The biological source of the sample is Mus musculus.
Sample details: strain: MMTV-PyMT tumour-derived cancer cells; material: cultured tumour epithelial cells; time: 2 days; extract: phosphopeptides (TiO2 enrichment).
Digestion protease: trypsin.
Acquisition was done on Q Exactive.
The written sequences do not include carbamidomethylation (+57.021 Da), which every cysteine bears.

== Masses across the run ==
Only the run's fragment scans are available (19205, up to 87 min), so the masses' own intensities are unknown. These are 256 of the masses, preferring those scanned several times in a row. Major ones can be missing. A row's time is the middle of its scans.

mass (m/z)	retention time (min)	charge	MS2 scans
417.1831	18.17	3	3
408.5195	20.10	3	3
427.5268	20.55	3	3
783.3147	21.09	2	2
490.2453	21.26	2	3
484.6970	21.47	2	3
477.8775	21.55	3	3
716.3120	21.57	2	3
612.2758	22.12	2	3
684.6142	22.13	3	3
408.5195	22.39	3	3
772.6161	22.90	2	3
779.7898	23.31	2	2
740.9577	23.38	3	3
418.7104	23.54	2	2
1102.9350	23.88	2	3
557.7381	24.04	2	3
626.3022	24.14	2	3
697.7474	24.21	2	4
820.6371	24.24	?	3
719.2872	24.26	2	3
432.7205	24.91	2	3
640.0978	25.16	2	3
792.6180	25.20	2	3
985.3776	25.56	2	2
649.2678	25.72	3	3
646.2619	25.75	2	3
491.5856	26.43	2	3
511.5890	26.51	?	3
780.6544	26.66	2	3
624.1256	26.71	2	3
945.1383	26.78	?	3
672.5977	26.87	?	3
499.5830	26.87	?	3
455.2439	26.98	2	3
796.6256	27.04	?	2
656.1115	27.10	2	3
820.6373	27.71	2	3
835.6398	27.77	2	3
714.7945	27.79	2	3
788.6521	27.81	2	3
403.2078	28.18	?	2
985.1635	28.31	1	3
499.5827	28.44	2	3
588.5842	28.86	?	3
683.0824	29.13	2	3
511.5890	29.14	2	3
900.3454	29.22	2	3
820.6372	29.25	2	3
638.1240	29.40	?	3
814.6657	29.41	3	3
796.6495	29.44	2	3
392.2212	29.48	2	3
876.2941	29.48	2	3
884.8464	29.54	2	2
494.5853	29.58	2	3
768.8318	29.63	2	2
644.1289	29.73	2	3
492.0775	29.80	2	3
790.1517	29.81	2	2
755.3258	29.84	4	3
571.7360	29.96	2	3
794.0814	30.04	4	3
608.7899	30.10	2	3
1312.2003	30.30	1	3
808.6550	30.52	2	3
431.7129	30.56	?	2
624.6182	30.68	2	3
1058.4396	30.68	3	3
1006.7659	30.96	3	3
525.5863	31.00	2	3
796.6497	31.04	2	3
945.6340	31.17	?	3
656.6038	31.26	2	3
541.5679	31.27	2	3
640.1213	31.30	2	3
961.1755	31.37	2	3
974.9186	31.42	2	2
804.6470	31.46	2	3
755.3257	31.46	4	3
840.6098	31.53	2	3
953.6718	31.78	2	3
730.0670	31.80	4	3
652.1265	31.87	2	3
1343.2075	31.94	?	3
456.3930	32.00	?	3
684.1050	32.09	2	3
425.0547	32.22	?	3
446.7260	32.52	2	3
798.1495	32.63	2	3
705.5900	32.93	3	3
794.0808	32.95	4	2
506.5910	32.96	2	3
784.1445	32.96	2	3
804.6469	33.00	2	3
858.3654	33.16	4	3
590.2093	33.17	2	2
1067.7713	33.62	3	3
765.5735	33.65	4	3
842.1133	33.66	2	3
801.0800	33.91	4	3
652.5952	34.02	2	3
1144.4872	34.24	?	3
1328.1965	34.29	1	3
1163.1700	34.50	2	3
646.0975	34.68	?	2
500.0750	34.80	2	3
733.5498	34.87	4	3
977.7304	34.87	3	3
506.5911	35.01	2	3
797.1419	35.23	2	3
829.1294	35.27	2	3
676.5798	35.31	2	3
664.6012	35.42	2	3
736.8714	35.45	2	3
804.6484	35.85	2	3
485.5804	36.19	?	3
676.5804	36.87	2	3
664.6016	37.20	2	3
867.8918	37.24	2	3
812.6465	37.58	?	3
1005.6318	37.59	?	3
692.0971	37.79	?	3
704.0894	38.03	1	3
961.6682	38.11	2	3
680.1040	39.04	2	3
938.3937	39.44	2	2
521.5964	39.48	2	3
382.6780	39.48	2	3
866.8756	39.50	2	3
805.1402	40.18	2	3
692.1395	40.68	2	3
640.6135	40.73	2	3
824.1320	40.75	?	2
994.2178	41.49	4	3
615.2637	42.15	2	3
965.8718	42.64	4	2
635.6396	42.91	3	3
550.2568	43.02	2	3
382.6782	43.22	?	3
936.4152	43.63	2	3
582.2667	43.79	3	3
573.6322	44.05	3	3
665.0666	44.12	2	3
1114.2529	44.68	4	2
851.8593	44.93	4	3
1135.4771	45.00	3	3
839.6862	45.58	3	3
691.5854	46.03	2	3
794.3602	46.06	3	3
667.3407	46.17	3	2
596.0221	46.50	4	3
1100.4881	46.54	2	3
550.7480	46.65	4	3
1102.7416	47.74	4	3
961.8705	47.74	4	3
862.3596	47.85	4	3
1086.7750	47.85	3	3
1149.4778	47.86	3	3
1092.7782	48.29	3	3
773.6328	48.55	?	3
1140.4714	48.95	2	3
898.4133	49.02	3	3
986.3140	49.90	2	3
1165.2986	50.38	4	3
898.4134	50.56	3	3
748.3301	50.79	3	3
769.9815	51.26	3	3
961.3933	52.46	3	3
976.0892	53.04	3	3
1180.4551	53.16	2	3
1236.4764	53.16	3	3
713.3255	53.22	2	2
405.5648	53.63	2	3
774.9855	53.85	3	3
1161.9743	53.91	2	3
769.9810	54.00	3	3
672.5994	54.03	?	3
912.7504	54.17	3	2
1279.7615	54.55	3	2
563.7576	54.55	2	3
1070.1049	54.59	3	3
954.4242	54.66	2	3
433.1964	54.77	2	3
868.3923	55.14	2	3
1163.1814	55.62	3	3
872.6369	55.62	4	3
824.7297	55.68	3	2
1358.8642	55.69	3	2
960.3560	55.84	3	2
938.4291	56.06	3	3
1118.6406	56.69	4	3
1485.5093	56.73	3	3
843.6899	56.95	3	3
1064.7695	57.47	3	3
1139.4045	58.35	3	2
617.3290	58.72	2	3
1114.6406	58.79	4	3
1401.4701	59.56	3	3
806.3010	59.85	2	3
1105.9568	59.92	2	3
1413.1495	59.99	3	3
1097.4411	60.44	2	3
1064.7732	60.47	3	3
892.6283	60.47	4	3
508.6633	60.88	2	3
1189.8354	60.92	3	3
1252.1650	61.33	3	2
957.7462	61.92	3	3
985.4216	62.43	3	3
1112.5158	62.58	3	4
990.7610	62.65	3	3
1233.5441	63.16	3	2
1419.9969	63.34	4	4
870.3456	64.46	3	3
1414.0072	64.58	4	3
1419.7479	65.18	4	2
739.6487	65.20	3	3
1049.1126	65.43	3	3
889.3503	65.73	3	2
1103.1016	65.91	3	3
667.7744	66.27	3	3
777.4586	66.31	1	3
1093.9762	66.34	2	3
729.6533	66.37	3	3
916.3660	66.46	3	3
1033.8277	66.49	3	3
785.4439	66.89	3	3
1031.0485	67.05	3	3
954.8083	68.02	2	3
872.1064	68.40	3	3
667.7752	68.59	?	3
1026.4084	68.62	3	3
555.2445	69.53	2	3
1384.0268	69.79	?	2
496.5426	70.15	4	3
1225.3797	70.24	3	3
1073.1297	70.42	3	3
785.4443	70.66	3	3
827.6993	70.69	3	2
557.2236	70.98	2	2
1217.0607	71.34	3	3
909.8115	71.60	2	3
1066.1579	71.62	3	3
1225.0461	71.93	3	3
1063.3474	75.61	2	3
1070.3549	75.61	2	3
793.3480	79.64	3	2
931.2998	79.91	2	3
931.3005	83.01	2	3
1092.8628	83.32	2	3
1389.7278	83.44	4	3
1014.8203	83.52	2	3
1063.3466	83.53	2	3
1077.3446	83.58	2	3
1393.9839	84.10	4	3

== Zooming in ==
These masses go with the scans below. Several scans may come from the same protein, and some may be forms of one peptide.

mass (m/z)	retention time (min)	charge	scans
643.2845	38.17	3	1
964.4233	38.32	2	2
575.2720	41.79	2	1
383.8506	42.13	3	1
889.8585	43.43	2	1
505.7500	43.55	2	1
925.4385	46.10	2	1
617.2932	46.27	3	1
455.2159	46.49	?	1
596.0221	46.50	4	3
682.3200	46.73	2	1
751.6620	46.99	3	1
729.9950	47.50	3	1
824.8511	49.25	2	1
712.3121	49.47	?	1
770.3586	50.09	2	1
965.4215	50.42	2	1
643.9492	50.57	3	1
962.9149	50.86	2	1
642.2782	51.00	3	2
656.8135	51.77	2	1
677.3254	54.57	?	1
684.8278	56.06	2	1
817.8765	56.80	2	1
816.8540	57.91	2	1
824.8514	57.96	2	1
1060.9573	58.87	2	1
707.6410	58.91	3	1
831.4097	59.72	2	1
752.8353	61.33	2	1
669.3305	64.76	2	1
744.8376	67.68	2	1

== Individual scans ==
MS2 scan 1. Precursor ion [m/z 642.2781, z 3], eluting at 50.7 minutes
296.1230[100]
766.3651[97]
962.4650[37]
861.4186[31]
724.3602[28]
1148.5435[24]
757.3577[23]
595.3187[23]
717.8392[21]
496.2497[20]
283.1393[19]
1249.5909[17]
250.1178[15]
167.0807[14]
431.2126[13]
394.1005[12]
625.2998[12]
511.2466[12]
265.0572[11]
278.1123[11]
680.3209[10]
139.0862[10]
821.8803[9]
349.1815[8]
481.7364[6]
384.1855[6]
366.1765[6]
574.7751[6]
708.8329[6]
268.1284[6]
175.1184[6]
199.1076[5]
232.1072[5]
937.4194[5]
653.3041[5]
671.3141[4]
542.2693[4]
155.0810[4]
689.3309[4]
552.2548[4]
Best match: S[Phospho]PEPGQTWTHEVFSSR
Est. probability: 99%
Ion assignments:
175.1184 y1
349.1815 y3
496.2497 y4
595.3187 y5
724.3602 y6
861.4186 y7
431.2126 y7++
962.4650 y8
481.7364 y8++
1148.5435 y9
574.7751 y9++
1249.5909 y10
625.2998 y10++
689.3309 y11++
717.8392 y12++
766.3651 y13++
511.2466 y13+++
265.0572 b2
394.1005 b3
680.3209 y11-H2O++
708.8329 y12-H2O++
757.3577 y13-H2O++
821.8803 y14-H2O++
167.0807 b2-H3PO4
296.1230 b3-H3PO4
155.0810 internal PG
283.1393 internal PGQ
366.1765 internal HEV
384.1855 internal PGQT
671.3141 internal PGQTWT

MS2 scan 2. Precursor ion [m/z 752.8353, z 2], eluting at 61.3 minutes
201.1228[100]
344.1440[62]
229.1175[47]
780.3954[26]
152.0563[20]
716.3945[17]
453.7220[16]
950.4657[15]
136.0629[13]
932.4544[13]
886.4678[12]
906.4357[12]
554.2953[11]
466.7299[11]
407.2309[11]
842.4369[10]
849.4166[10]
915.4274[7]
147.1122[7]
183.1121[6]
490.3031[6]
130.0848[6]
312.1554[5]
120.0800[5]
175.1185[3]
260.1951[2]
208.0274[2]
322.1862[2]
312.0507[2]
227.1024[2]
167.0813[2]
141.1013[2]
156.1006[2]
Best match: DIDITS[Phospho]PEFM[Oxidation]IK
Est. probability: 95%
Could also be: DIDIT[Phospho]SPEFM[Oxidation]IK [5%]
Ion assignments, assuming the first:
147.1122 y1
260.1951 y2
407.2309 y3
554.2953 y4
780.3954 y6
229.1175 b2
344.1440 b3
130.0848 y1-NH3
490.3031 y4-CH4SO
716.3945 y6-CH4SO
849.4166 y7-H3PO4
950.4657 y8-H3PO4
201.1228 a2
227.1024 internal PE
120.0800 imm. F

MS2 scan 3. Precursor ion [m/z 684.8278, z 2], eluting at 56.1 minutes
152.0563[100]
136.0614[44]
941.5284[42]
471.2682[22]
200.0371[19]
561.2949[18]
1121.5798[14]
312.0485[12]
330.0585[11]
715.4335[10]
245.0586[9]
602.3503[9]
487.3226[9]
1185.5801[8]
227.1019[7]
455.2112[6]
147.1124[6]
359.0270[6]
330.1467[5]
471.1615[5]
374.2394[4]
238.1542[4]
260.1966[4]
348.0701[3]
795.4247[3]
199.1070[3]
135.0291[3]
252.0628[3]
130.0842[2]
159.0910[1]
Best match: IS[Phospho]M[Oxidation]PEIDLNLK
Est. probability: 99%
Ion assignments:
147.1124 y1
260.1966 y2
374.2394 y3
487.3226 y4
602.3503 y5
715.4335 y6
941.5284 y8
471.2682 y8++
130.0842 y1-NH3
330.1467 b3-H3PO4
455.2112 internal PEID

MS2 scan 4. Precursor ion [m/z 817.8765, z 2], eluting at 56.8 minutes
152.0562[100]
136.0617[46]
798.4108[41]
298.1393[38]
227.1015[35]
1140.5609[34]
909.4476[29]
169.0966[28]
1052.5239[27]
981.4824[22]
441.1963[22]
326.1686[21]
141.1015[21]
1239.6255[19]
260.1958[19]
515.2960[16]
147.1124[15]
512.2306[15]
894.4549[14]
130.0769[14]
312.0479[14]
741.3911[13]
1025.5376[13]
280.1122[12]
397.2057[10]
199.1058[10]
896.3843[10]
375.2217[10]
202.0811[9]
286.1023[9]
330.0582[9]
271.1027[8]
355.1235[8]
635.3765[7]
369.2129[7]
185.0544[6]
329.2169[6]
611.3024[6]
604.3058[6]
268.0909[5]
Best match: APEVDVQGPEWS[Phospho]LK
Est. probability: 99%
Ion assignments:
147.1124 y1
260.1958 y2
896.3843 y7
169.0966 b2
298.1393 b3
397.2057 b4
512.2306 b5
611.3024 b6
329.2169 y3-H3PO4
515.2960 y4-H3PO4
741.3911 y6-H3PO4
798.4108 y7-H3PO4
1025.5376 y9-H3PO4
1140.5609 y10-H3PO4
1239.6255 y11-H3PO4
141.1015 a2
369.2129 a4
199.1058 internal PE-CO
227.1015 internal PE
326.1686 internal PEV
441.1963 internal PEVD

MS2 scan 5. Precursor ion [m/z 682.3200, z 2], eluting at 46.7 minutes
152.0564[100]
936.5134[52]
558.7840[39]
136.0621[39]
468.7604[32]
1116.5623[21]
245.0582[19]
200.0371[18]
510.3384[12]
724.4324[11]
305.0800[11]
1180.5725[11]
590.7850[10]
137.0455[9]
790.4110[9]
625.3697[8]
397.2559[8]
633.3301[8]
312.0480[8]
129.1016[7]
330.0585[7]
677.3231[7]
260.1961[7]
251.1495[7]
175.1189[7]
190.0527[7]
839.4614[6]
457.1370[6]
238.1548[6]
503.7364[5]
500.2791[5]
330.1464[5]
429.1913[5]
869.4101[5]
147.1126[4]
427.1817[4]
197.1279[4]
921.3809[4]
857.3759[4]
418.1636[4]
Best match: IS[Phospho]M[Oxidation]PDVDLHIK
Est. probability: 50%
Could also be: IS[Phospho]M[Oxidation]PDVDLHLK [50%]
Ion assignments, assuming the first:
147.1126 y1
260.1961 y2
397.2559 y3
510.3384 y4
625.3697 y5
724.4324 y6
839.4614 y7
936.5134 y8
468.7604 y8++
129.1016 y1-H2O
330.1464 b3-H3PO4
869.4101 b8-H3PO4
503.7364 b9-H3PO4++
633.3301 prec-H3PO4++
427.1817 internal PDVD
677.3231 internal PDVDLH

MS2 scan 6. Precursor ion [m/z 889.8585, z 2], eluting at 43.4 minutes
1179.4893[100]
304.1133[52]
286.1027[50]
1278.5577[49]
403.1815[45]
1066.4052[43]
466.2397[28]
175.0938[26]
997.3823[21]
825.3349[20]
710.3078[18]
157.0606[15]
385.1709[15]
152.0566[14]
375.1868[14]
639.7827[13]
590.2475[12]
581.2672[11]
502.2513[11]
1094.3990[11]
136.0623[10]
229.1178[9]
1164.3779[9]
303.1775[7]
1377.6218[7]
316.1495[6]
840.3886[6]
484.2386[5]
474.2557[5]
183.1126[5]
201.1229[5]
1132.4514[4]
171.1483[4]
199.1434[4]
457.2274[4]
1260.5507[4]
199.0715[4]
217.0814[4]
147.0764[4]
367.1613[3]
Best match: SSEVVLS[Phospho]GDDEDYQR
Est. probability: 99%
Ion assignments:
303.1775 y2
466.2397 y3
581.2672 y4
710.3078 y5
825.3349 y6
997.3823 y8
1164.3779 y9
304.1133 b3
403.1815 b4
502.2513 b5
1066.4052 y9-H3PO4
1179.4893 y10-H3PO4
590.2475 y10-H3PO4++
1278.5577 y11-H3PO4
639.7827 y11-H3PO4++
1377.6218 y12-H3PO4
157.0606 b2-H2O
286.1027 b3-H2O
385.1709 b4-H2O
484.2386 b5-H2O
147.0764 a2
375.1868 a4
474.2557 a5
171.1483 internal VV-CO
199.0715 internal SE-H2O
199.1434 internal VV
201.1229 internal EV-CO
217.0814 internal SE
229.1178 internal EV
316.1495 internal SEV

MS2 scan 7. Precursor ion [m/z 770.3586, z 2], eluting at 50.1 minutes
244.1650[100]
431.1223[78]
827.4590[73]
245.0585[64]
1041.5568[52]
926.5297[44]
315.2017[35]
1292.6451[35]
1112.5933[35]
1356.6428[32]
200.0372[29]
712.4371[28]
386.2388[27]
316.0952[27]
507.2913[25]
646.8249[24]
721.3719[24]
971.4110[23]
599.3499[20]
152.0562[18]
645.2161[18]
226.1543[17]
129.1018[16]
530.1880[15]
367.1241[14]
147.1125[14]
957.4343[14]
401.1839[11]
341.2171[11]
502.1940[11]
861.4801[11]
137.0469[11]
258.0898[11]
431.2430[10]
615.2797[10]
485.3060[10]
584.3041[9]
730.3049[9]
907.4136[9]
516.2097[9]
Best match: IS[Phospho]M[Oxidation]ADVDLNVAAPK
Est. probability: 99%
Ion assignments:
147.1125 y1
244.1650 y2
315.2017 y3
386.2388 y4
485.3060 y5
599.3499 y6
712.4371 y7
827.4590 y8
926.5297 y9
1041.5568 y10
1112.5933 y11
129.1018 y1-H2O
226.1543 y2-H2O
401.1839 b4-H3PO4
516.2097 b5-H3PO4
615.2797 b6-H3PO4
730.3049 b7-H3PO4
957.4343 b9-H3PO4
721.3719 prec-H3PO4++

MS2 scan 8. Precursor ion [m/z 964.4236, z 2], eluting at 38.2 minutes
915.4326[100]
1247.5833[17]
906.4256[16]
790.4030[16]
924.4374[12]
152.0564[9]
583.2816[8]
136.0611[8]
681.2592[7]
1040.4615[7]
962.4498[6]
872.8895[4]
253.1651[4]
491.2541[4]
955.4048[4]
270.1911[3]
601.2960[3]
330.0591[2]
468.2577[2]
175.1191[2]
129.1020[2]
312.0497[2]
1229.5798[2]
Best match: LRS[Phospho]EDGVEGDLGETQSR
Est. probability: 90%
Ion assignments:
175.1191 y1
491.2541 y4
790.4030 y7
962.4498 y9
1247.5833 y12
270.1911 b2
681.2592 b5
1229.5798 y12-H2O
253.1651 b2-NH3
468.2577 b4-H3PO4
583.2816 b5-H3PO4
1040.4615 b10-H3PO4
915.4326 prec-H3PO4++

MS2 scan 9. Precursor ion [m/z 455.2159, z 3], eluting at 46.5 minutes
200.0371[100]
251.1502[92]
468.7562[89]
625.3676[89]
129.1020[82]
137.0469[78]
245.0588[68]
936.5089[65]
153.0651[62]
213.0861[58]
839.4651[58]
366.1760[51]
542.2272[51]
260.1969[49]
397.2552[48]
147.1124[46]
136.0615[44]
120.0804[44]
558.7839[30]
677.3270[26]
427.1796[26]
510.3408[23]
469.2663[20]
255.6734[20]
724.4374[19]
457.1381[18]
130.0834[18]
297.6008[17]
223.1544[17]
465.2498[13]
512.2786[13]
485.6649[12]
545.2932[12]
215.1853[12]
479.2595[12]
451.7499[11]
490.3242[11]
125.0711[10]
Best match: IS[Phospho]M[Oxidation]PDVDLHIK
Est. probability: 50%
Could also be: IS[Phospho]M[Oxidation]PDVDLHLK [50%]
Ion assignments, assuming the first:
147.1124 y1
260.1969 y2
397.2552 y3
510.3408 y4
255.6734 y4++
625.3676 y5
724.4374 y6
839.4651 y7
936.5089 y8
468.7562 y8++
129.1020 y1-H2O
542.2272 b5-H3PO4
366.1760 internal DLH
427.1796 internal PDVD
479.2595 internal DLHI
677.3270 internal PDVDLH

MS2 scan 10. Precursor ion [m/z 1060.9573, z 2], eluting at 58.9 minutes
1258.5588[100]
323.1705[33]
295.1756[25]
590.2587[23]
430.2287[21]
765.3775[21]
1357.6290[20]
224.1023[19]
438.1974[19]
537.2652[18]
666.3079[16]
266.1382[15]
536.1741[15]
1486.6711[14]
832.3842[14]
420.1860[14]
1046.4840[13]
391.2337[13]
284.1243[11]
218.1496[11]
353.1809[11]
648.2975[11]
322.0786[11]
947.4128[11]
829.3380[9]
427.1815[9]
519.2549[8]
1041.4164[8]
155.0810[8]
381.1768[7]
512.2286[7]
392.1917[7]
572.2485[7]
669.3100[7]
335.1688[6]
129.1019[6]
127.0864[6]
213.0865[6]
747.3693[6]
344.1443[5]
Best match: GPS[Phospho]VDVEVPDVDLECPDAK
Est. probability: 99%
Ion assignments:
218.1496 y2
430.2287 y4
590.2587 y5
832.3842 y7
947.4128 y8
1046.4840 y9
1258.5588 y11
1357.6290 y12
1486.6711 y13
155.0810 b2
322.0786 b3
536.1741 b5
129.1019 y1-H2O
572.2485 y5-H2O
224.1023 b3-H3PO4
323.1705 b4-H3PO4
438.1974 b5-H3PO4
537.2652 b6-H3PO4
666.3079 b7-H3PO4
765.3775 b8-H3PO4
127.0864 a2
213.0865 internal PD
284.1243 internal PDA
344.1443 internal DVE
427.1815 internal PDVD
669.3100 internal PDVDLE

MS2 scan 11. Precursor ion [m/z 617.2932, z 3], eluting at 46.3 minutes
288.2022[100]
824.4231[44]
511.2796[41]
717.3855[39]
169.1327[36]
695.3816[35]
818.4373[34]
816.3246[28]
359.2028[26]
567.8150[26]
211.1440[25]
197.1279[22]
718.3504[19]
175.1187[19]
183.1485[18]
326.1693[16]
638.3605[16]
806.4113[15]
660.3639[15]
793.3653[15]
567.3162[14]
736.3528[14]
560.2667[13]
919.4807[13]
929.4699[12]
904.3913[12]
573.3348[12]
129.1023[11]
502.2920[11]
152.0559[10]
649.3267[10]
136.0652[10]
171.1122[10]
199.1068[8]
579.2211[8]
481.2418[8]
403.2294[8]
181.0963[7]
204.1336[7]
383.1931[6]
Best match: LPS[Phospho]GSGPASPTTGSAVDIR
Est. probability: 50%
Could also be: LPSGS[Phospho]GPASPTTGSAVDIR [40%]; LPSGSGPAS[Phospho]PTTGSAVDIR [10%]
Ion assignments, assuming the first:
175.1187 y1
288.2022 y2
403.2294 y3
502.2920 y4
573.3348 y5
660.3639 y6
717.3855 y7
359.2028 y7++
818.4373 y8
919.4807 y9
211.1440 b2
579.2211 b6
481.2418 b6-H3PO4
649.3267 b8-H3PO4
736.3528 b9-H3PO4
816.3246 b9-H2O
183.1485 a2
171.1122 internal AV
181.0963 internal PT-H2O
199.1068 internal PT

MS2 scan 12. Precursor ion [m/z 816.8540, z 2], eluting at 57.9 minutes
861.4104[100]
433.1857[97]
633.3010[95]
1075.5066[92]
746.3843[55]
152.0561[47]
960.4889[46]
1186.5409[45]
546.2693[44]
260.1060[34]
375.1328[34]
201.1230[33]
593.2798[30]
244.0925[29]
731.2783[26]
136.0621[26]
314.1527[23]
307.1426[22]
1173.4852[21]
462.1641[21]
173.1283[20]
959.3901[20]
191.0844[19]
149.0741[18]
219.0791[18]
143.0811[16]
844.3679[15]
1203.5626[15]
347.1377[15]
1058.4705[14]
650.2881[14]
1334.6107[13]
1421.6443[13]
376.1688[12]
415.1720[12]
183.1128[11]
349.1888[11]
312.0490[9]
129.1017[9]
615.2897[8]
Best match: ISMQDVDLSLGS[Phospho]CK
Est. probability: 99%
Ion assignments:
307.1426 y2
731.2783 y6
844.3679 y7
959.3901 y8
1173.4852 y10
201.1230 b2
129.1017 y1-H2O
376.1688 y3-H3PO4
433.1857 y4-H3PO4
546.2693 y5-H3PO4
633.3010 y6-H3PO4
746.3843 y7-H3PO4
861.4104 y8-H3PO4
960.4889 y9-H3PO4
1075.5066 y10-H3PO4
1203.5626 y11-H3PO4
1334.6107 y12-H3PO4
1421.6443 y13-H3PO4
183.1128 b2-H2O
314.1527 b3-H2O
173.1283 a2
191.0844 internal SM-CO
219.0791 internal SM
244.0925 internal QD
260.1060 internal MQ
347.1377 internal SMQ
375.1328 internal MQD
462.1641 internal SMQD

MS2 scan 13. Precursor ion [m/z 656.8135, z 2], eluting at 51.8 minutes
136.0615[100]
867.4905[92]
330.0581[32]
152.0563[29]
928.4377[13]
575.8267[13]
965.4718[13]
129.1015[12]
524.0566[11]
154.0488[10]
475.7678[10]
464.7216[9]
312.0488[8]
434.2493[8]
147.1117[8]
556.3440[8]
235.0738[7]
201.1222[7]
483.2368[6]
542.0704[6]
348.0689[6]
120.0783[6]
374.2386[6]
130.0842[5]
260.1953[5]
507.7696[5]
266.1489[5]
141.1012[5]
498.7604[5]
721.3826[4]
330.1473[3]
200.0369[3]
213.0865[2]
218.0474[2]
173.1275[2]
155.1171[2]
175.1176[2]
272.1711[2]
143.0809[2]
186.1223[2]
Best match: ISM[Oxidation]PDVS[Phospho]LNLK
Est. probability: 99%
Ion assignments:
147.1117 y1
260.1953 y2
374.2386 y3
965.4718 y8
483.2368 y8++
201.1222 b2
129.1015 y1-H2O
130.0842 y1-NH3
556.3440 y5-H3PO4
867.4905 y8-H3PO4
434.2493 y8-H3PO4++
507.7696 y9-H3PO4++
330.1473 b3-H2O
173.1275 a2

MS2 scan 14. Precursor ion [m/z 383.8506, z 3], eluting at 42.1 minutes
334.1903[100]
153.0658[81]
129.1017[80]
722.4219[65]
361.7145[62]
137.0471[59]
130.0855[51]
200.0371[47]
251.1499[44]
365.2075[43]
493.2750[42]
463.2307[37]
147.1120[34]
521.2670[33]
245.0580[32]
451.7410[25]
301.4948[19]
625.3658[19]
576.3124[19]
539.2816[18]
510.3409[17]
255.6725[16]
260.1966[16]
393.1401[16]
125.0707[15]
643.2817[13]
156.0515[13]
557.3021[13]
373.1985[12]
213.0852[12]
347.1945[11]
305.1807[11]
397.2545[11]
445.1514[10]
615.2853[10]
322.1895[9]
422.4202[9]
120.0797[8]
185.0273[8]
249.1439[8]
Best match: IS[Phospho]M[Oxidation]PDLHLK
Est. probability: 99%
Ion assignments:
147.1120 y1
260.1966 y2
397.2545 y3
510.3409 y4
255.6725 y4++
625.3658 y5
722.4219 y6
361.7145 y6++
129.1017 y1-H2O
130.0855 y1-NH3
463.2307 internal PDLH
576.3124 internal PDLHL

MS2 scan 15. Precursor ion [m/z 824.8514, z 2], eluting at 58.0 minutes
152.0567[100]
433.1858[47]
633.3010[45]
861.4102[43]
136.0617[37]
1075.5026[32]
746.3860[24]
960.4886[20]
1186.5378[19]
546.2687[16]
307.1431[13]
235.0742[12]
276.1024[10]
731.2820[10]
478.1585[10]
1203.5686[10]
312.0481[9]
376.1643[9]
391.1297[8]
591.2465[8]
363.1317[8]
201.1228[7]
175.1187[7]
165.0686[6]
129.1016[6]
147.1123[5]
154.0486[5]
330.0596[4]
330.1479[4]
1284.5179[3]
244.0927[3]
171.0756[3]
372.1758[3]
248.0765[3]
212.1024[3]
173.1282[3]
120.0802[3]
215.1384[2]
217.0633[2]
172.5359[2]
Compared with scan 12, the neutral mass is about 15.99 Da heavier. Shared peaks include scan 12's b2, y2 and y6.
Best match: ISM[Oxidation]QDVDLSLGS[Phospho]CK
Est. probability: 99%
Ion assignments:
147.1123 y1
307.1431 y2
731.2820 y6
201.1228 b2
591.2465 b5
129.1016 y1-H2O
376.1643 y3-H3PO4
433.1858 y4-H3PO4
546.2687 y5-H3PO4
633.3010 y6-H3PO4
746.3860 y7-H3PO4
861.4102 y8-H3PO4
960.4886 y9-H3PO4
1075.5026 y10-H3PO4
1203.5686 y11-H3PO4
1284.5179 y11-NH3
330.1479 b3-H2O
173.1282 a2
217.0633 internal SM[Oxidation]-H2O
235.0742 internal SM[Oxidation]
244.0927 internal QD
276.1024 internal M[Oxidation]Q
363.1317 internal SM[Oxidation]Q
391.1297 internal M[Oxidation]QD
478.1585 internal SM[Oxidation]QD

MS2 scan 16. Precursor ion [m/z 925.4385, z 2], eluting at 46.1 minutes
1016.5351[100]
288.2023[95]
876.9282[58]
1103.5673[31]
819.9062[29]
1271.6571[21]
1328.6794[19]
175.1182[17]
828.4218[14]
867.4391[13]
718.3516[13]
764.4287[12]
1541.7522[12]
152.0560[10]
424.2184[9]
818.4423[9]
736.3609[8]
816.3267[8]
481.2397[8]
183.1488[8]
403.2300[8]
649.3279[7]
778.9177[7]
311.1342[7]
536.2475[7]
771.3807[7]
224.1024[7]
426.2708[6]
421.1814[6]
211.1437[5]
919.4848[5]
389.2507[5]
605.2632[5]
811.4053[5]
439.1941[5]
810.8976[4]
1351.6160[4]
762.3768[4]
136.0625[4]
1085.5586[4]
Best match: LPS[Phospho]GSGPASPTTGSAVDIR
Est. probability: 55%
Could also be: LPSGS[Phospho]GPASPTTGSAVDIR [45%]
Ion assignments, assuming the first:
175.1182 y1
288.2023 y2
403.2300 y3
818.4423 y8
919.4848 y9
1016.5351 y10
1103.5673 y11
1271.6571 y13
1328.6794 y14
211.1437 b2
1085.5586 y11-H2O
1541.7522 y17-H3PO4
771.3807 y17-H3PO4++
819.9062 y18-H3PO4++
424.2184 b5-H3PO4
481.2397 b6-H3PO4
649.3279 b8-H3PO4
736.3609 b9-H3PO4
816.3267 b9-H2O
183.1488 a2

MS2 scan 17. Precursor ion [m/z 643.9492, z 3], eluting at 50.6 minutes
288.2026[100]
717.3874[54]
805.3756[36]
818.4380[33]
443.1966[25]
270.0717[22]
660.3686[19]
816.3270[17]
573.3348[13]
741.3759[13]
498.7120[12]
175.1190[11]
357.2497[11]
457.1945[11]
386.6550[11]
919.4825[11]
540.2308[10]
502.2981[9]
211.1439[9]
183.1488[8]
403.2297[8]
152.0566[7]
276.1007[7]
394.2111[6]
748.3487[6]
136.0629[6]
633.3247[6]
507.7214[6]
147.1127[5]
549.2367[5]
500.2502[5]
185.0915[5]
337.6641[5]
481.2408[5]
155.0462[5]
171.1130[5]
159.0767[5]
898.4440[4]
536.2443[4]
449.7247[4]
Best match: LPS[Phospho]GSGPAS[Phospho]PTTGSAVDIR
Est. probability: 50%
Could also be: LPSGS[Phospho]GPAS[Phospho]PTTGSAVDIR [50%]
Ion assignments, assuming the first:
175.1190 y1
288.2026 y2
403.2297 y3
502.2981 y4
573.3348 y5
660.3686 y6
717.3874 y7
818.4380 y8
919.4825 y9
748.3487 y15++
211.1439 b2
481.2408 b6-H3PO4
816.3270 b9-H3PO4
183.1488 a2
159.0767 internal TG
171.1130 internal AV

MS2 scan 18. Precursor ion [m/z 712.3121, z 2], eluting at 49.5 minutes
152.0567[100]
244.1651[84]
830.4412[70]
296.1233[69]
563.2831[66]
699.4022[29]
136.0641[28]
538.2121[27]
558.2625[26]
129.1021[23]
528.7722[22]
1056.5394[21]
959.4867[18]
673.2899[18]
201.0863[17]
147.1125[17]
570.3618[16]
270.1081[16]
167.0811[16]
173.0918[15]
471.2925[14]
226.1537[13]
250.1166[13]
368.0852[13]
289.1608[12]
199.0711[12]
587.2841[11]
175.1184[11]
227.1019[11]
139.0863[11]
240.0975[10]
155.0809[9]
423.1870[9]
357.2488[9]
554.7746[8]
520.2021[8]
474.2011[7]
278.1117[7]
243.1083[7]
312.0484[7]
Best match: AES[Phospho]PEMEVNLPK
Est. probability: 99%
Ion assignments:
147.1125 y1
244.1651 y2
357.2488 y3
471.2925 y4
570.3618 y5
699.4022 y6
830.4412 y7
959.4867 y8
1056.5394 y9
528.7722 y9++
201.0863 b2
368.0852 b3
129.1021 y1-H2O
226.1537 y2-H2O
563.2831 y10-H3PO4++
270.1081 b3-H3PO4
173.0918 a2
227.1019 internal PE
474.2011 internal MEVN

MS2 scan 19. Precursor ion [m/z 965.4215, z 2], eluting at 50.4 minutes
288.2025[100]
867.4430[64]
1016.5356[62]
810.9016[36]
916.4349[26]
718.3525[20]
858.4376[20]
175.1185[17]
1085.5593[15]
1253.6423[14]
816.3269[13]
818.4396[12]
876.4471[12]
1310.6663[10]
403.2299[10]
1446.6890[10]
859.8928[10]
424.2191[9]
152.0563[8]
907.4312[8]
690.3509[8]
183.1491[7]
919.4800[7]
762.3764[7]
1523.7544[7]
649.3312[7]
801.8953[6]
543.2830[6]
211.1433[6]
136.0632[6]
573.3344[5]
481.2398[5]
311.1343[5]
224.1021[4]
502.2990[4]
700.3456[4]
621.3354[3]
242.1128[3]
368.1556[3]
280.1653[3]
Best match: LPS[Phospho]GSGPAS[Phospho]PTTGSAVDIR
Est. probability: 65%
Could also be: LPSGS[Phospho]GPAS[Phospho]PTTGSAVDIR [30%]
Ion assignments, assuming the first:
175.1185 y1
288.2025 y2
403.2299 y3
502.2990 y4
573.3344 y5
818.4396 y8
919.4800 y9
1016.5356 y10
211.1433 b2
1085.5593 y11-H3PO4
543.2830 y11-H3PO4++
1253.6423 y13-H3PO4
1310.6663 y14-H3PO4
859.8928 y18-H3PO4++
280.1653 b3-H3PO4
424.2191 b5-H3PO4
481.2398 b6-H3PO4
649.3312 b8-H3PO4
816.3269 b9-H3PO4
183.1491 a2
916.4349 prec-H3PO4++
224.1021 internal SGP-H2O
242.1128 internal SGP

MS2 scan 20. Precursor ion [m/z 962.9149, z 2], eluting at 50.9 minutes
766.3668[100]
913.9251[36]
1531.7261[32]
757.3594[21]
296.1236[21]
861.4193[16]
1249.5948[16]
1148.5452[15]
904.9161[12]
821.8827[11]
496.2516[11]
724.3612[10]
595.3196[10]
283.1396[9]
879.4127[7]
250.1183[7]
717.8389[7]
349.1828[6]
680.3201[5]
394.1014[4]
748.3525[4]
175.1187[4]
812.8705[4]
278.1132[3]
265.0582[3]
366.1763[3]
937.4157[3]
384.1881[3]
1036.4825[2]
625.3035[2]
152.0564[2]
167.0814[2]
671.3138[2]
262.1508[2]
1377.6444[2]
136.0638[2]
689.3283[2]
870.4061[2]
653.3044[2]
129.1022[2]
Same neutral mass as scan 1, at another charge and at about the same time. Shared peaks include that scan's y6, y7, y9, y10, y10++, y11++, y12++ and y13++.
Best match: S[Phospho]PEPGQTWTHEVFSSR
Est. probability: 99%
Ion assignments:
175.1187 y1
262.1508 y2
349.1828 y3
496.2516 y4
595.3196 y5
724.3612 y6
861.4193 y7
1148.5452 y9
1249.5948 y10
625.3035 y10++
1377.6444 y11
689.3283 y11++
717.8389 y12++
1531.7261 y13
766.3668 y13++
879.4127 y15++
265.0582 b2
394.1014 b3
680.3201 y11-H2O++
757.3594 y13-H2O++
821.8827 y14-H2O++
870.4061 y15-H2O++
167.0814 b2-H3PO4
296.1236 b3-H3PO4
913.9251 prec-H3PO4++
283.1396 internal PGQ
366.1763 internal HEV
384.1881 internal PGQT
671.3138 internal PGQTWT

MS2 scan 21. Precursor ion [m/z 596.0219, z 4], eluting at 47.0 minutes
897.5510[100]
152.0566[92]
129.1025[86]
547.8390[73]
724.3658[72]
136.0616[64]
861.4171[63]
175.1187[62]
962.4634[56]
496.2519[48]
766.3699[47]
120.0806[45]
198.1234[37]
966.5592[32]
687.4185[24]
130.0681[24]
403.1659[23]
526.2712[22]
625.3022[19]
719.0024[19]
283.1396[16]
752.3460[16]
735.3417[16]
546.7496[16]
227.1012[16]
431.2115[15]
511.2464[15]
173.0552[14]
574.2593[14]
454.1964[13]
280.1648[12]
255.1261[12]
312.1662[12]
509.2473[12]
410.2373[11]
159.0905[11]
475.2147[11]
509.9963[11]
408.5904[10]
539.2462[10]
Compared with scan 20, the neutral mass is about 456.24 Da heavier. The peaks in common include that scan's y1, y4, y6, y7, y10++ and y13++.
Best match: KGDRS[Phospho]PEPGQTWTHEVFSSR
Est. probability: 90%
Ion assignments:
175.1187 y1
496.2519 y4
724.3658 y6
861.4171 y7
431.2115 y7++
962.4634 y8
625.3022 y10++
766.3699 y13++
511.2464 y13+++
283.1396 b3-H2O
526.2712 b5-H3PO4
312.1662 b6-H3PO4++
120.0806 imm. F
159.0905 imm. W

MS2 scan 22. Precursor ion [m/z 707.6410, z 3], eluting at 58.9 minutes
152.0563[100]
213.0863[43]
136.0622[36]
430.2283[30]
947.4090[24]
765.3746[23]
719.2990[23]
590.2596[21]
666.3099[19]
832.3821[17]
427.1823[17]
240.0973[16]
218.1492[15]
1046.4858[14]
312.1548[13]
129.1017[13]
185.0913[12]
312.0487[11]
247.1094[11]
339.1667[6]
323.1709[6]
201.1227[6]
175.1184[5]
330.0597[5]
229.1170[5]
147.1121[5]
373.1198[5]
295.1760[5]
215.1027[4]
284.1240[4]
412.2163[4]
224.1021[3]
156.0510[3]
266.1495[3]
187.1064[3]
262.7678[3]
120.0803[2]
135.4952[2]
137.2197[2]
Same neutral mass as scan 10, in a different charge state and at about the same time. The peaks in common include that scan's y2, y4, y5, y7, y8 and y9.
Best match: GPS[Phospho]VDVEVPDVDLECPDAK
Est. probability: 99%
Ion assignments:
147.1121 y1
218.1492 y2
430.2283 y4
590.2596 y5
719.2990 y6
832.3821 y7
947.4090 y8
1046.4858 y9
129.1017 y1-H2O
201.1227 y2-NH3
412.2163 y4-H2O
224.1021 b3-H3PO4
323.1709 b4-H3PO4
666.3099 b7-H3PO4
765.3746 b8-H3PO4
284.1240 internal PDA
312.1548 internal VPD
427.1823 internal PDVD

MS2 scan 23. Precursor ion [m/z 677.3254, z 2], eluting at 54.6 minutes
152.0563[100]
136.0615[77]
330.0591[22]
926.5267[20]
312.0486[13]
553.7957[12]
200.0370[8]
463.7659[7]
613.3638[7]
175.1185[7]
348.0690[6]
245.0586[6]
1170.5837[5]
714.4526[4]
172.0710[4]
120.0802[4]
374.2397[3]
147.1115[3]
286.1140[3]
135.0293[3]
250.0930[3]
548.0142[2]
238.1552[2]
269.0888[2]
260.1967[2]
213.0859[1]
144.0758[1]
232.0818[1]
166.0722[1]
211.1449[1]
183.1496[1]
Best match: IS[Phospho]M[Oxidation]PDLNLNLK
Est. probability: 90%
Ion assignments:
147.1115 y1
260.1967 y2
374.2397 y3
714.4526 y6
926.5267 y8
463.7659 y8++

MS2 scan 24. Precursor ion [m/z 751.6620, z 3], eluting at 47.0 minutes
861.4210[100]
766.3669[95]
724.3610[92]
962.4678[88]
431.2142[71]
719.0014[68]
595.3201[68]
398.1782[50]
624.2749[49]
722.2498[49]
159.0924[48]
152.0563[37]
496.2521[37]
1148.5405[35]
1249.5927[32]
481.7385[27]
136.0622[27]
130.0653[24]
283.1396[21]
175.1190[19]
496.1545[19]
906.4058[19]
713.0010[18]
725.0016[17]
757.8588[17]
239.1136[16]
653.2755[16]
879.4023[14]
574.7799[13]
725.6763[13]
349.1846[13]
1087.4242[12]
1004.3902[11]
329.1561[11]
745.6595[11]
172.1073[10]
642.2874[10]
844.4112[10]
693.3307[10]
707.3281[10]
Against scan 21, the neutral mass is about 128.09 Da lighter. Recurring here: scan 21's y1, y4, y6, y7, y7++, y8 and y13++.
Best match: GDRS[Phospho]PEPGQTWTHEVFSSR
Est. probability: 99%
Ion assignments:
175.1190 y1
349.1846 y3
496.2521 y4
595.3201 y5
724.3610 y6
861.4210 y7
431.2142 y7++
962.4678 y8
481.7385 y8++
1148.5405 y9
574.7799 y9++
1249.5927 y10
766.3669 y13++
329.1561 b3
496.1545 b4
722.2498 b6
1004.3902 b9
757.8588 y13-NH3++
398.1782 b4-H3PO4
624.2749 b6-H3PO4
906.4058 b9-H3PO4
1087.4242 b10-H2O
719.0014 prec-H3PO4+++
745.6595 prec-H2O+++
239.1136 internal TH
283.1396 internal PGQ
159.0924 imm. W

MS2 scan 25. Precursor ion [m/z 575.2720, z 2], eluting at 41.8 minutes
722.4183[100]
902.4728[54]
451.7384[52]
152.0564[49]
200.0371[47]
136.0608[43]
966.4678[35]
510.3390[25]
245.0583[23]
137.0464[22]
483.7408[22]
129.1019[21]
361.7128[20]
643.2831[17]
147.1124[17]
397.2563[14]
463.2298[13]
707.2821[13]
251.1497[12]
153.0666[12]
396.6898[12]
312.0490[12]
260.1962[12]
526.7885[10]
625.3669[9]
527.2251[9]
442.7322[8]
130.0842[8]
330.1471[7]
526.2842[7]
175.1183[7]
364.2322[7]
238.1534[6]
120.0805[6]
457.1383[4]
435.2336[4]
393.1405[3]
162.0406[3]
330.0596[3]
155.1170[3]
The same neutral mass as scan 14, in a different charge state and at about the same time. Shared peaks include that scan's y1, y2, y3, y4, y5, y6 and y6++.
Best match: IS[Phospho]M[Oxidation]PDLHLK
Est. probability: 99%
Ion assignments:
147.1124 y1
260.1962 y2
397.2563 y3
510.3390 y4
625.3669 y5
722.4183 y6
361.7128 y6++
435.2336 y7++
129.1019 y1-H2O
130.0842 y1-NH3
330.1471 b3-H3PO4
396.6898 b7-H3PO4++
526.2842 prec-H3PO4++
364.2322 internal LHL
463.2298 internal PDLH

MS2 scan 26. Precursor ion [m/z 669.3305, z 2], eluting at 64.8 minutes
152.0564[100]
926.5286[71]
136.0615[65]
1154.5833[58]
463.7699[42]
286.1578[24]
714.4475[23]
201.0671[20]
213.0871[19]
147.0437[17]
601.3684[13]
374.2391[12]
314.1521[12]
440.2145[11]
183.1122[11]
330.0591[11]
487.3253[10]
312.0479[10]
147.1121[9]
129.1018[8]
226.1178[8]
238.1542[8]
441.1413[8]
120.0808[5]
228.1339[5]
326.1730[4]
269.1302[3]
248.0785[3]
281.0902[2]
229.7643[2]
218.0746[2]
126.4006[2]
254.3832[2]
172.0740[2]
Relative to scan 23, this peptide measures about 15.99 Da lighter. The peaks in common include scan 23's y1, y3, y6, y8 and y8++.
Best match: IS[Phospho]MPDLNLNLK
Est. probability: 99%
Ion assignments:
147.1121 y1
374.2391 y3
487.3253 y4
601.3684 y5
714.4475 y6
926.5286 y8
463.7699 y8++
281.0902 b2
129.1018 y1-H2O
183.1122 b2-H3PO4
314.1521 b3-H3PO4
326.1730 internal PDL
440.2145 internal PDLN

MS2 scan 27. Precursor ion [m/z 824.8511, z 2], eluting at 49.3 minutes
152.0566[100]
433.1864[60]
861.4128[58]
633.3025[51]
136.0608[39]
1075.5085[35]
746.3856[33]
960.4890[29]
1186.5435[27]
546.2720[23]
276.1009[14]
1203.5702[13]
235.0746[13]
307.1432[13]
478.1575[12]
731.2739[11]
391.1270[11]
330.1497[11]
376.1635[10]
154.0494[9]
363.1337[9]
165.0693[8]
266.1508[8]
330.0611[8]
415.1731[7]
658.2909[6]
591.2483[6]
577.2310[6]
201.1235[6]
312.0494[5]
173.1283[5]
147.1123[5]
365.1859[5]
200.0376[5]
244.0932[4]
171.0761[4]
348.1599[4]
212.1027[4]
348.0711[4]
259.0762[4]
The same precursor as scan 15, but 9 min earlier. Recurring here: scan 15's b2, b5, y1, y2 and y6.
Best match: ISM[Oxidation]QDVDLSLGS[Phospho]CK
Est. probability: 99%
Ion assignments:
147.1123 y1
307.1432 y2
731.2739 y6
201.1235 b2
348.1599 b3
591.2483 b5
376.1635 y3-H3PO4
433.1864 y4-H3PO4
546.2720 y5-H3PO4
633.3025 y6-H3PO4
746.3856 y7-H3PO4
861.4128 y8-H3PO4
960.4890 y9-H3PO4
1075.5085 y10-H3PO4
1203.5702 y11-H3PO4
330.1497 b3-H2O
173.1283 a2
235.0746 internal SM[Oxidation]
244.0932 internal QD
276.1009 internal M[Oxidation]Q
363.1337 internal SM[Oxidation]Q
391.1270 internal M[Oxidation]QD
478.1575 internal SM[Oxidation]QD

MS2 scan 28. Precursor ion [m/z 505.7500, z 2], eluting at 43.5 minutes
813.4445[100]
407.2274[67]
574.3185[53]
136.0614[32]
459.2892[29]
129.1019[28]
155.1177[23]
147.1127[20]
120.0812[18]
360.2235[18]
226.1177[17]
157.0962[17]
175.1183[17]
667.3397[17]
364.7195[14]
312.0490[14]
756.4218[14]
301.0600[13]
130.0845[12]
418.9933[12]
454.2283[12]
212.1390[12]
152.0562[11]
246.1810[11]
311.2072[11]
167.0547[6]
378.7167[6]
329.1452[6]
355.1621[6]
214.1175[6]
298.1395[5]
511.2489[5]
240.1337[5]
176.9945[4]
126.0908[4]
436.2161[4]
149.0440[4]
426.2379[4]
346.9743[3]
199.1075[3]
Best match: VGS[Phospho]LDVNVK
Est. probability: 99%
Ion assignments:
147.1127 y1
246.1810 y2
360.2235 y3
459.2892 y4
574.3185 y5
157.0962 b2
130.0845 y1-NH3
756.4218 y7-H3PO4
378.7167 y7-H3PO4++
813.4445 y8-H3PO4
407.2274 y8-H3PO4++
226.1177 b3-H3PO4
454.2283 b5-H3PO4
667.3397 b7-H3PO4
129.1019 a2
214.1175 internal VN
329.1452 internal DVN

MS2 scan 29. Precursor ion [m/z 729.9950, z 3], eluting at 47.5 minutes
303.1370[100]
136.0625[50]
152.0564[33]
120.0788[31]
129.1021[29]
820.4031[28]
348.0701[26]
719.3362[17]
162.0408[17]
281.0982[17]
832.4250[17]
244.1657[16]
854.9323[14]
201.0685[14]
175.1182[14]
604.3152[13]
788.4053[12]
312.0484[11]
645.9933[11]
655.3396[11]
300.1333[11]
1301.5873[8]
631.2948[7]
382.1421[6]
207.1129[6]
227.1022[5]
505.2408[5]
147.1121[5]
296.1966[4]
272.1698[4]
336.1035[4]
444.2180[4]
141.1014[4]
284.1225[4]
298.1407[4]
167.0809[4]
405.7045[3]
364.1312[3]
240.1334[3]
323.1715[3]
Best match: FSM[Oxidation]PS[Phospho]LKGEGPELDVNM[Oxidation]PK
Est. probability: 90%
Ion assignments:
147.1121 y1
244.1657 y2
505.2408 y4
604.3152 y5
719.3362 y6
832.4250 y7
1301.5873 y12
382.1421 b3
129.1021 y1-H2O
655.3396 y6-CH4SO
854.9323 y16-H3PO4++
364.1312 b3-H2O
207.1129 a2
284.1225 internal EGP
120.0788 imm. F

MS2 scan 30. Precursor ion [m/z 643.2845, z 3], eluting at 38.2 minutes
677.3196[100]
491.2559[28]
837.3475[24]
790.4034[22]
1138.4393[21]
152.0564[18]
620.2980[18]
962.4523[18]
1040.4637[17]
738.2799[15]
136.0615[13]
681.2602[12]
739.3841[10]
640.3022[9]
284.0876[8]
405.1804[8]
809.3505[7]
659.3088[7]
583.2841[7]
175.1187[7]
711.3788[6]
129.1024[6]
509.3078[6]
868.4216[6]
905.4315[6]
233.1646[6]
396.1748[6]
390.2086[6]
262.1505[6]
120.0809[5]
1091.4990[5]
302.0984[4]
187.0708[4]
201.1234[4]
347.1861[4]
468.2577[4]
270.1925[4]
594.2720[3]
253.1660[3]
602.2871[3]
The same neutral mass as scan 8, in a different charge state and at about the same time. Shared peaks include scan 8's b2, b5, y1, y4, y7 and y9.
Best match: LRS[Phospho]EDGVEGDLGETQSR
Est. probability: 99%
Ion assignments:
175.1187 y1
262.1505 y2
390.2086 y3
491.2559 y4
620.2980 y5
677.3196 y6
790.4034 y7
905.4315 y8
962.4523 y9
1091.4990 y10
270.1925 b2
681.2602 b5
738.2799 b6
837.3475 b7
1138.4393 b10
602.2871 y5-H2O
659.3088 y6-H2O
253.1660 b2-NH3
468.2577 b4-H3PO4
583.2841 b5-H3PO4
640.3022 b6-H3PO4
868.4216 b8-H3PO4
1040.4637 b10-H3PO4
809.3505 a7
187.0708 internal EG
284.0876 internal EDG-H2O
302.0984 internal EDG

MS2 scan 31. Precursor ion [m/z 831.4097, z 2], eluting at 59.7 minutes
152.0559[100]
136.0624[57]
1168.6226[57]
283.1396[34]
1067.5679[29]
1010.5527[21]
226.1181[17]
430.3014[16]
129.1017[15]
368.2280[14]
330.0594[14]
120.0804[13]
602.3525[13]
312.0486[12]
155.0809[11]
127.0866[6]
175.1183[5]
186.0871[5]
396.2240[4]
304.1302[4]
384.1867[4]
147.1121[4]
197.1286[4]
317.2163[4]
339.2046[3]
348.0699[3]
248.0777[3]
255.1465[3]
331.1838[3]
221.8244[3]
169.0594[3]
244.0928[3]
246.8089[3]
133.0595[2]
Best match: GPQITGPS[Phospho]LEGDLGLK
Est. probability: 98%
Ion assignments:
147.1121 y1
317.2163 y3
430.3014 y4
602.3525 y6
155.0809 b2
283.1396 b3
396.2240 b4
129.1017 y1-H2O
1010.5527 y10-H3PO4
1067.5679 y11-H3PO4
1168.6226 y12-H3PO4
127.0866 a2
255.1465 a3
368.2280 a4
226.1181 internal PQ
339.2046 internal PQI

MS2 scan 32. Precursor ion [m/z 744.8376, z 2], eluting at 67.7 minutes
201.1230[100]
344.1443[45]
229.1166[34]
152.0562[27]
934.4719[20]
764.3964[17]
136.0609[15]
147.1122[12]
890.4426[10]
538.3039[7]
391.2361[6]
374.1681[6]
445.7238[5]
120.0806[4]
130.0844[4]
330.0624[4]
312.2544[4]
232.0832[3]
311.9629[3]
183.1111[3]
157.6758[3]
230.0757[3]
Relative to scan 2, the neutral mass is about 16.00 Da lighter. Shared peaks include that scan's b2, b3 and y1. Shifted by that mass: that scan's y3 to 391.2361, y4 to 538.3039, y6 to 764.3964.
Best match: DIDITS[Phospho]PEFMIK
Est. probability: 85%
Could also be: DIDIT[Phospho]SPEFMIK [15%]
Ion assignments, assuming the first:
147.1122 y1
391.2361 y3
538.3039 y4
764.3964 y6
229.1166 b2
344.1443 b3
130.0844 y1-NH3
934.4719 y8-H3PO4
201.1230 a2
374.1681 internal PEF
120.0806 imm. F

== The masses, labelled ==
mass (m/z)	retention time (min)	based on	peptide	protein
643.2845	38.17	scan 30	LRS[Phospho]EDGVEGDLGETQSR	Ahnak
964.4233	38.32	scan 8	LRS[Phospho]EDGVEGDLGETQSR	Ahnak
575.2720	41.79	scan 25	IS[Phospho]M[Oxidation]PDLHLK	Ahnak
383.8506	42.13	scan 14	IS[Phospho]M[Oxidation]PDLHLK	Ahnak
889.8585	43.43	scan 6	SSEVVLS[Phospho]GDDEDYQR	Ahnak
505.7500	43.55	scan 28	VGS[Phospho]LDVNVK	Ahnak
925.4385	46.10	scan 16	LPS[Phospho]GSGPASPTTGSAVDIR (site uncertain)	Ahnak
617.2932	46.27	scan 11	LPS[Phospho]GSGPASPTTGSAVDIR (site uncertain)	Ahnak
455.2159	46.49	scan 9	IS[Phospho]M[Oxidation]PDVDLHIK (I or L uncertain)	Ahnak
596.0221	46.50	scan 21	KGDRS[Phospho]PEPGQTWTHEVFSSR	Ahnak
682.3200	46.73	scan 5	IS[Phospho]M[Oxidation]PDVDLHIK (I or L uncertain)	Ahnak
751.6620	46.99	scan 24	GDRS[Phospho]PEPGQTWTHEVFSSR	Ahnak
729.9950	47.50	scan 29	FSM[Oxidation]PS[Phospho]LKGEGPELDVNM[Oxidation]PK	Ahnak
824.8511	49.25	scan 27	ISM[Oxidation]QDVDLSLGS[Phospho]CK	Ahnak
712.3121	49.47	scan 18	AES[Phospho]PEMEVNLPK	Ahnak
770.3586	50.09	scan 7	IS[Phospho]M[Oxidation]ADVDLNVAAPK	Ahnak
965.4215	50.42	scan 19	LPS[Phospho]GSGPAS[Phospho]PTTGSAVDIR (site uncertain)	Ahnak
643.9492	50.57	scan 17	LPS[Phospho]GSGPAS[Phospho]PTTGSAVDIR (site uncertain)	Ahnak
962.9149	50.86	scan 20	S[Phospho]PEPGQTWTHEVFSSR	Ahnak
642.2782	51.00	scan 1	S[Phospho]PEPGQTWTHEVFSSR	Ahnak
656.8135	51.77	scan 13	ISM[Oxidation]PDVS[Phospho]LNLK	Ahnak
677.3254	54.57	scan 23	IS[Phospho]M[Oxidation]PDLNLNLK	Ahnak
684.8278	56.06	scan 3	IS[Phospho]M[Oxidation]PEIDLNLK	Ahnak
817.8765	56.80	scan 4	APEVDVQGPEWS[Phospho]LK	Ahnak
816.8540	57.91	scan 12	ISMQDVDLSLGS[Phospho]CK	Ahnak
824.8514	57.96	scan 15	ISM[Oxidation]QDVDLSLGS[Phospho]CK	Ahnak
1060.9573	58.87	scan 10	GPS[Phospho]VDVEVPDVDLECPDAK	Ahnak
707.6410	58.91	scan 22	GPS[Phospho]VDVEVPDVDLECPDAK	Ahnak
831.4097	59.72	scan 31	GPQITGPS[Phospho]LEGDLGLK	Ahnak
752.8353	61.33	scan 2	DIDITS[Phospho]PEFM[Oxidation]IK (site uncertain)	Ahnak
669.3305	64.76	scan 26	IS[Phospho]MPDLNLNLK	Ahnak
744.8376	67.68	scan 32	DIDITS[Phospho]PEFMIK (site uncertain)	Ahnak

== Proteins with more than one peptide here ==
- Scans 1, 2, 3, 4, 5, 6, 7, 8, 9, 10, 11, 12, 13, 14, 15, 16, 17, 18, 19, 20, 21, 22, 23, 24, 25, 26, 27, 28, 29, 30, 31 and 32: 20 peptides of AHNAK nucleoprotein (Ahnak, E9Q616). These scans cover residues 90-124, 134-150, 173-184, 209-227, 255-263, 378-393, 506-519, 575-588, 698-708, 891-902, 1005-1023, 1111-1124, 1320-1328, 1572-1582, 1998-2016, 2947-2957 and 3021-3031 of its 5656 residues.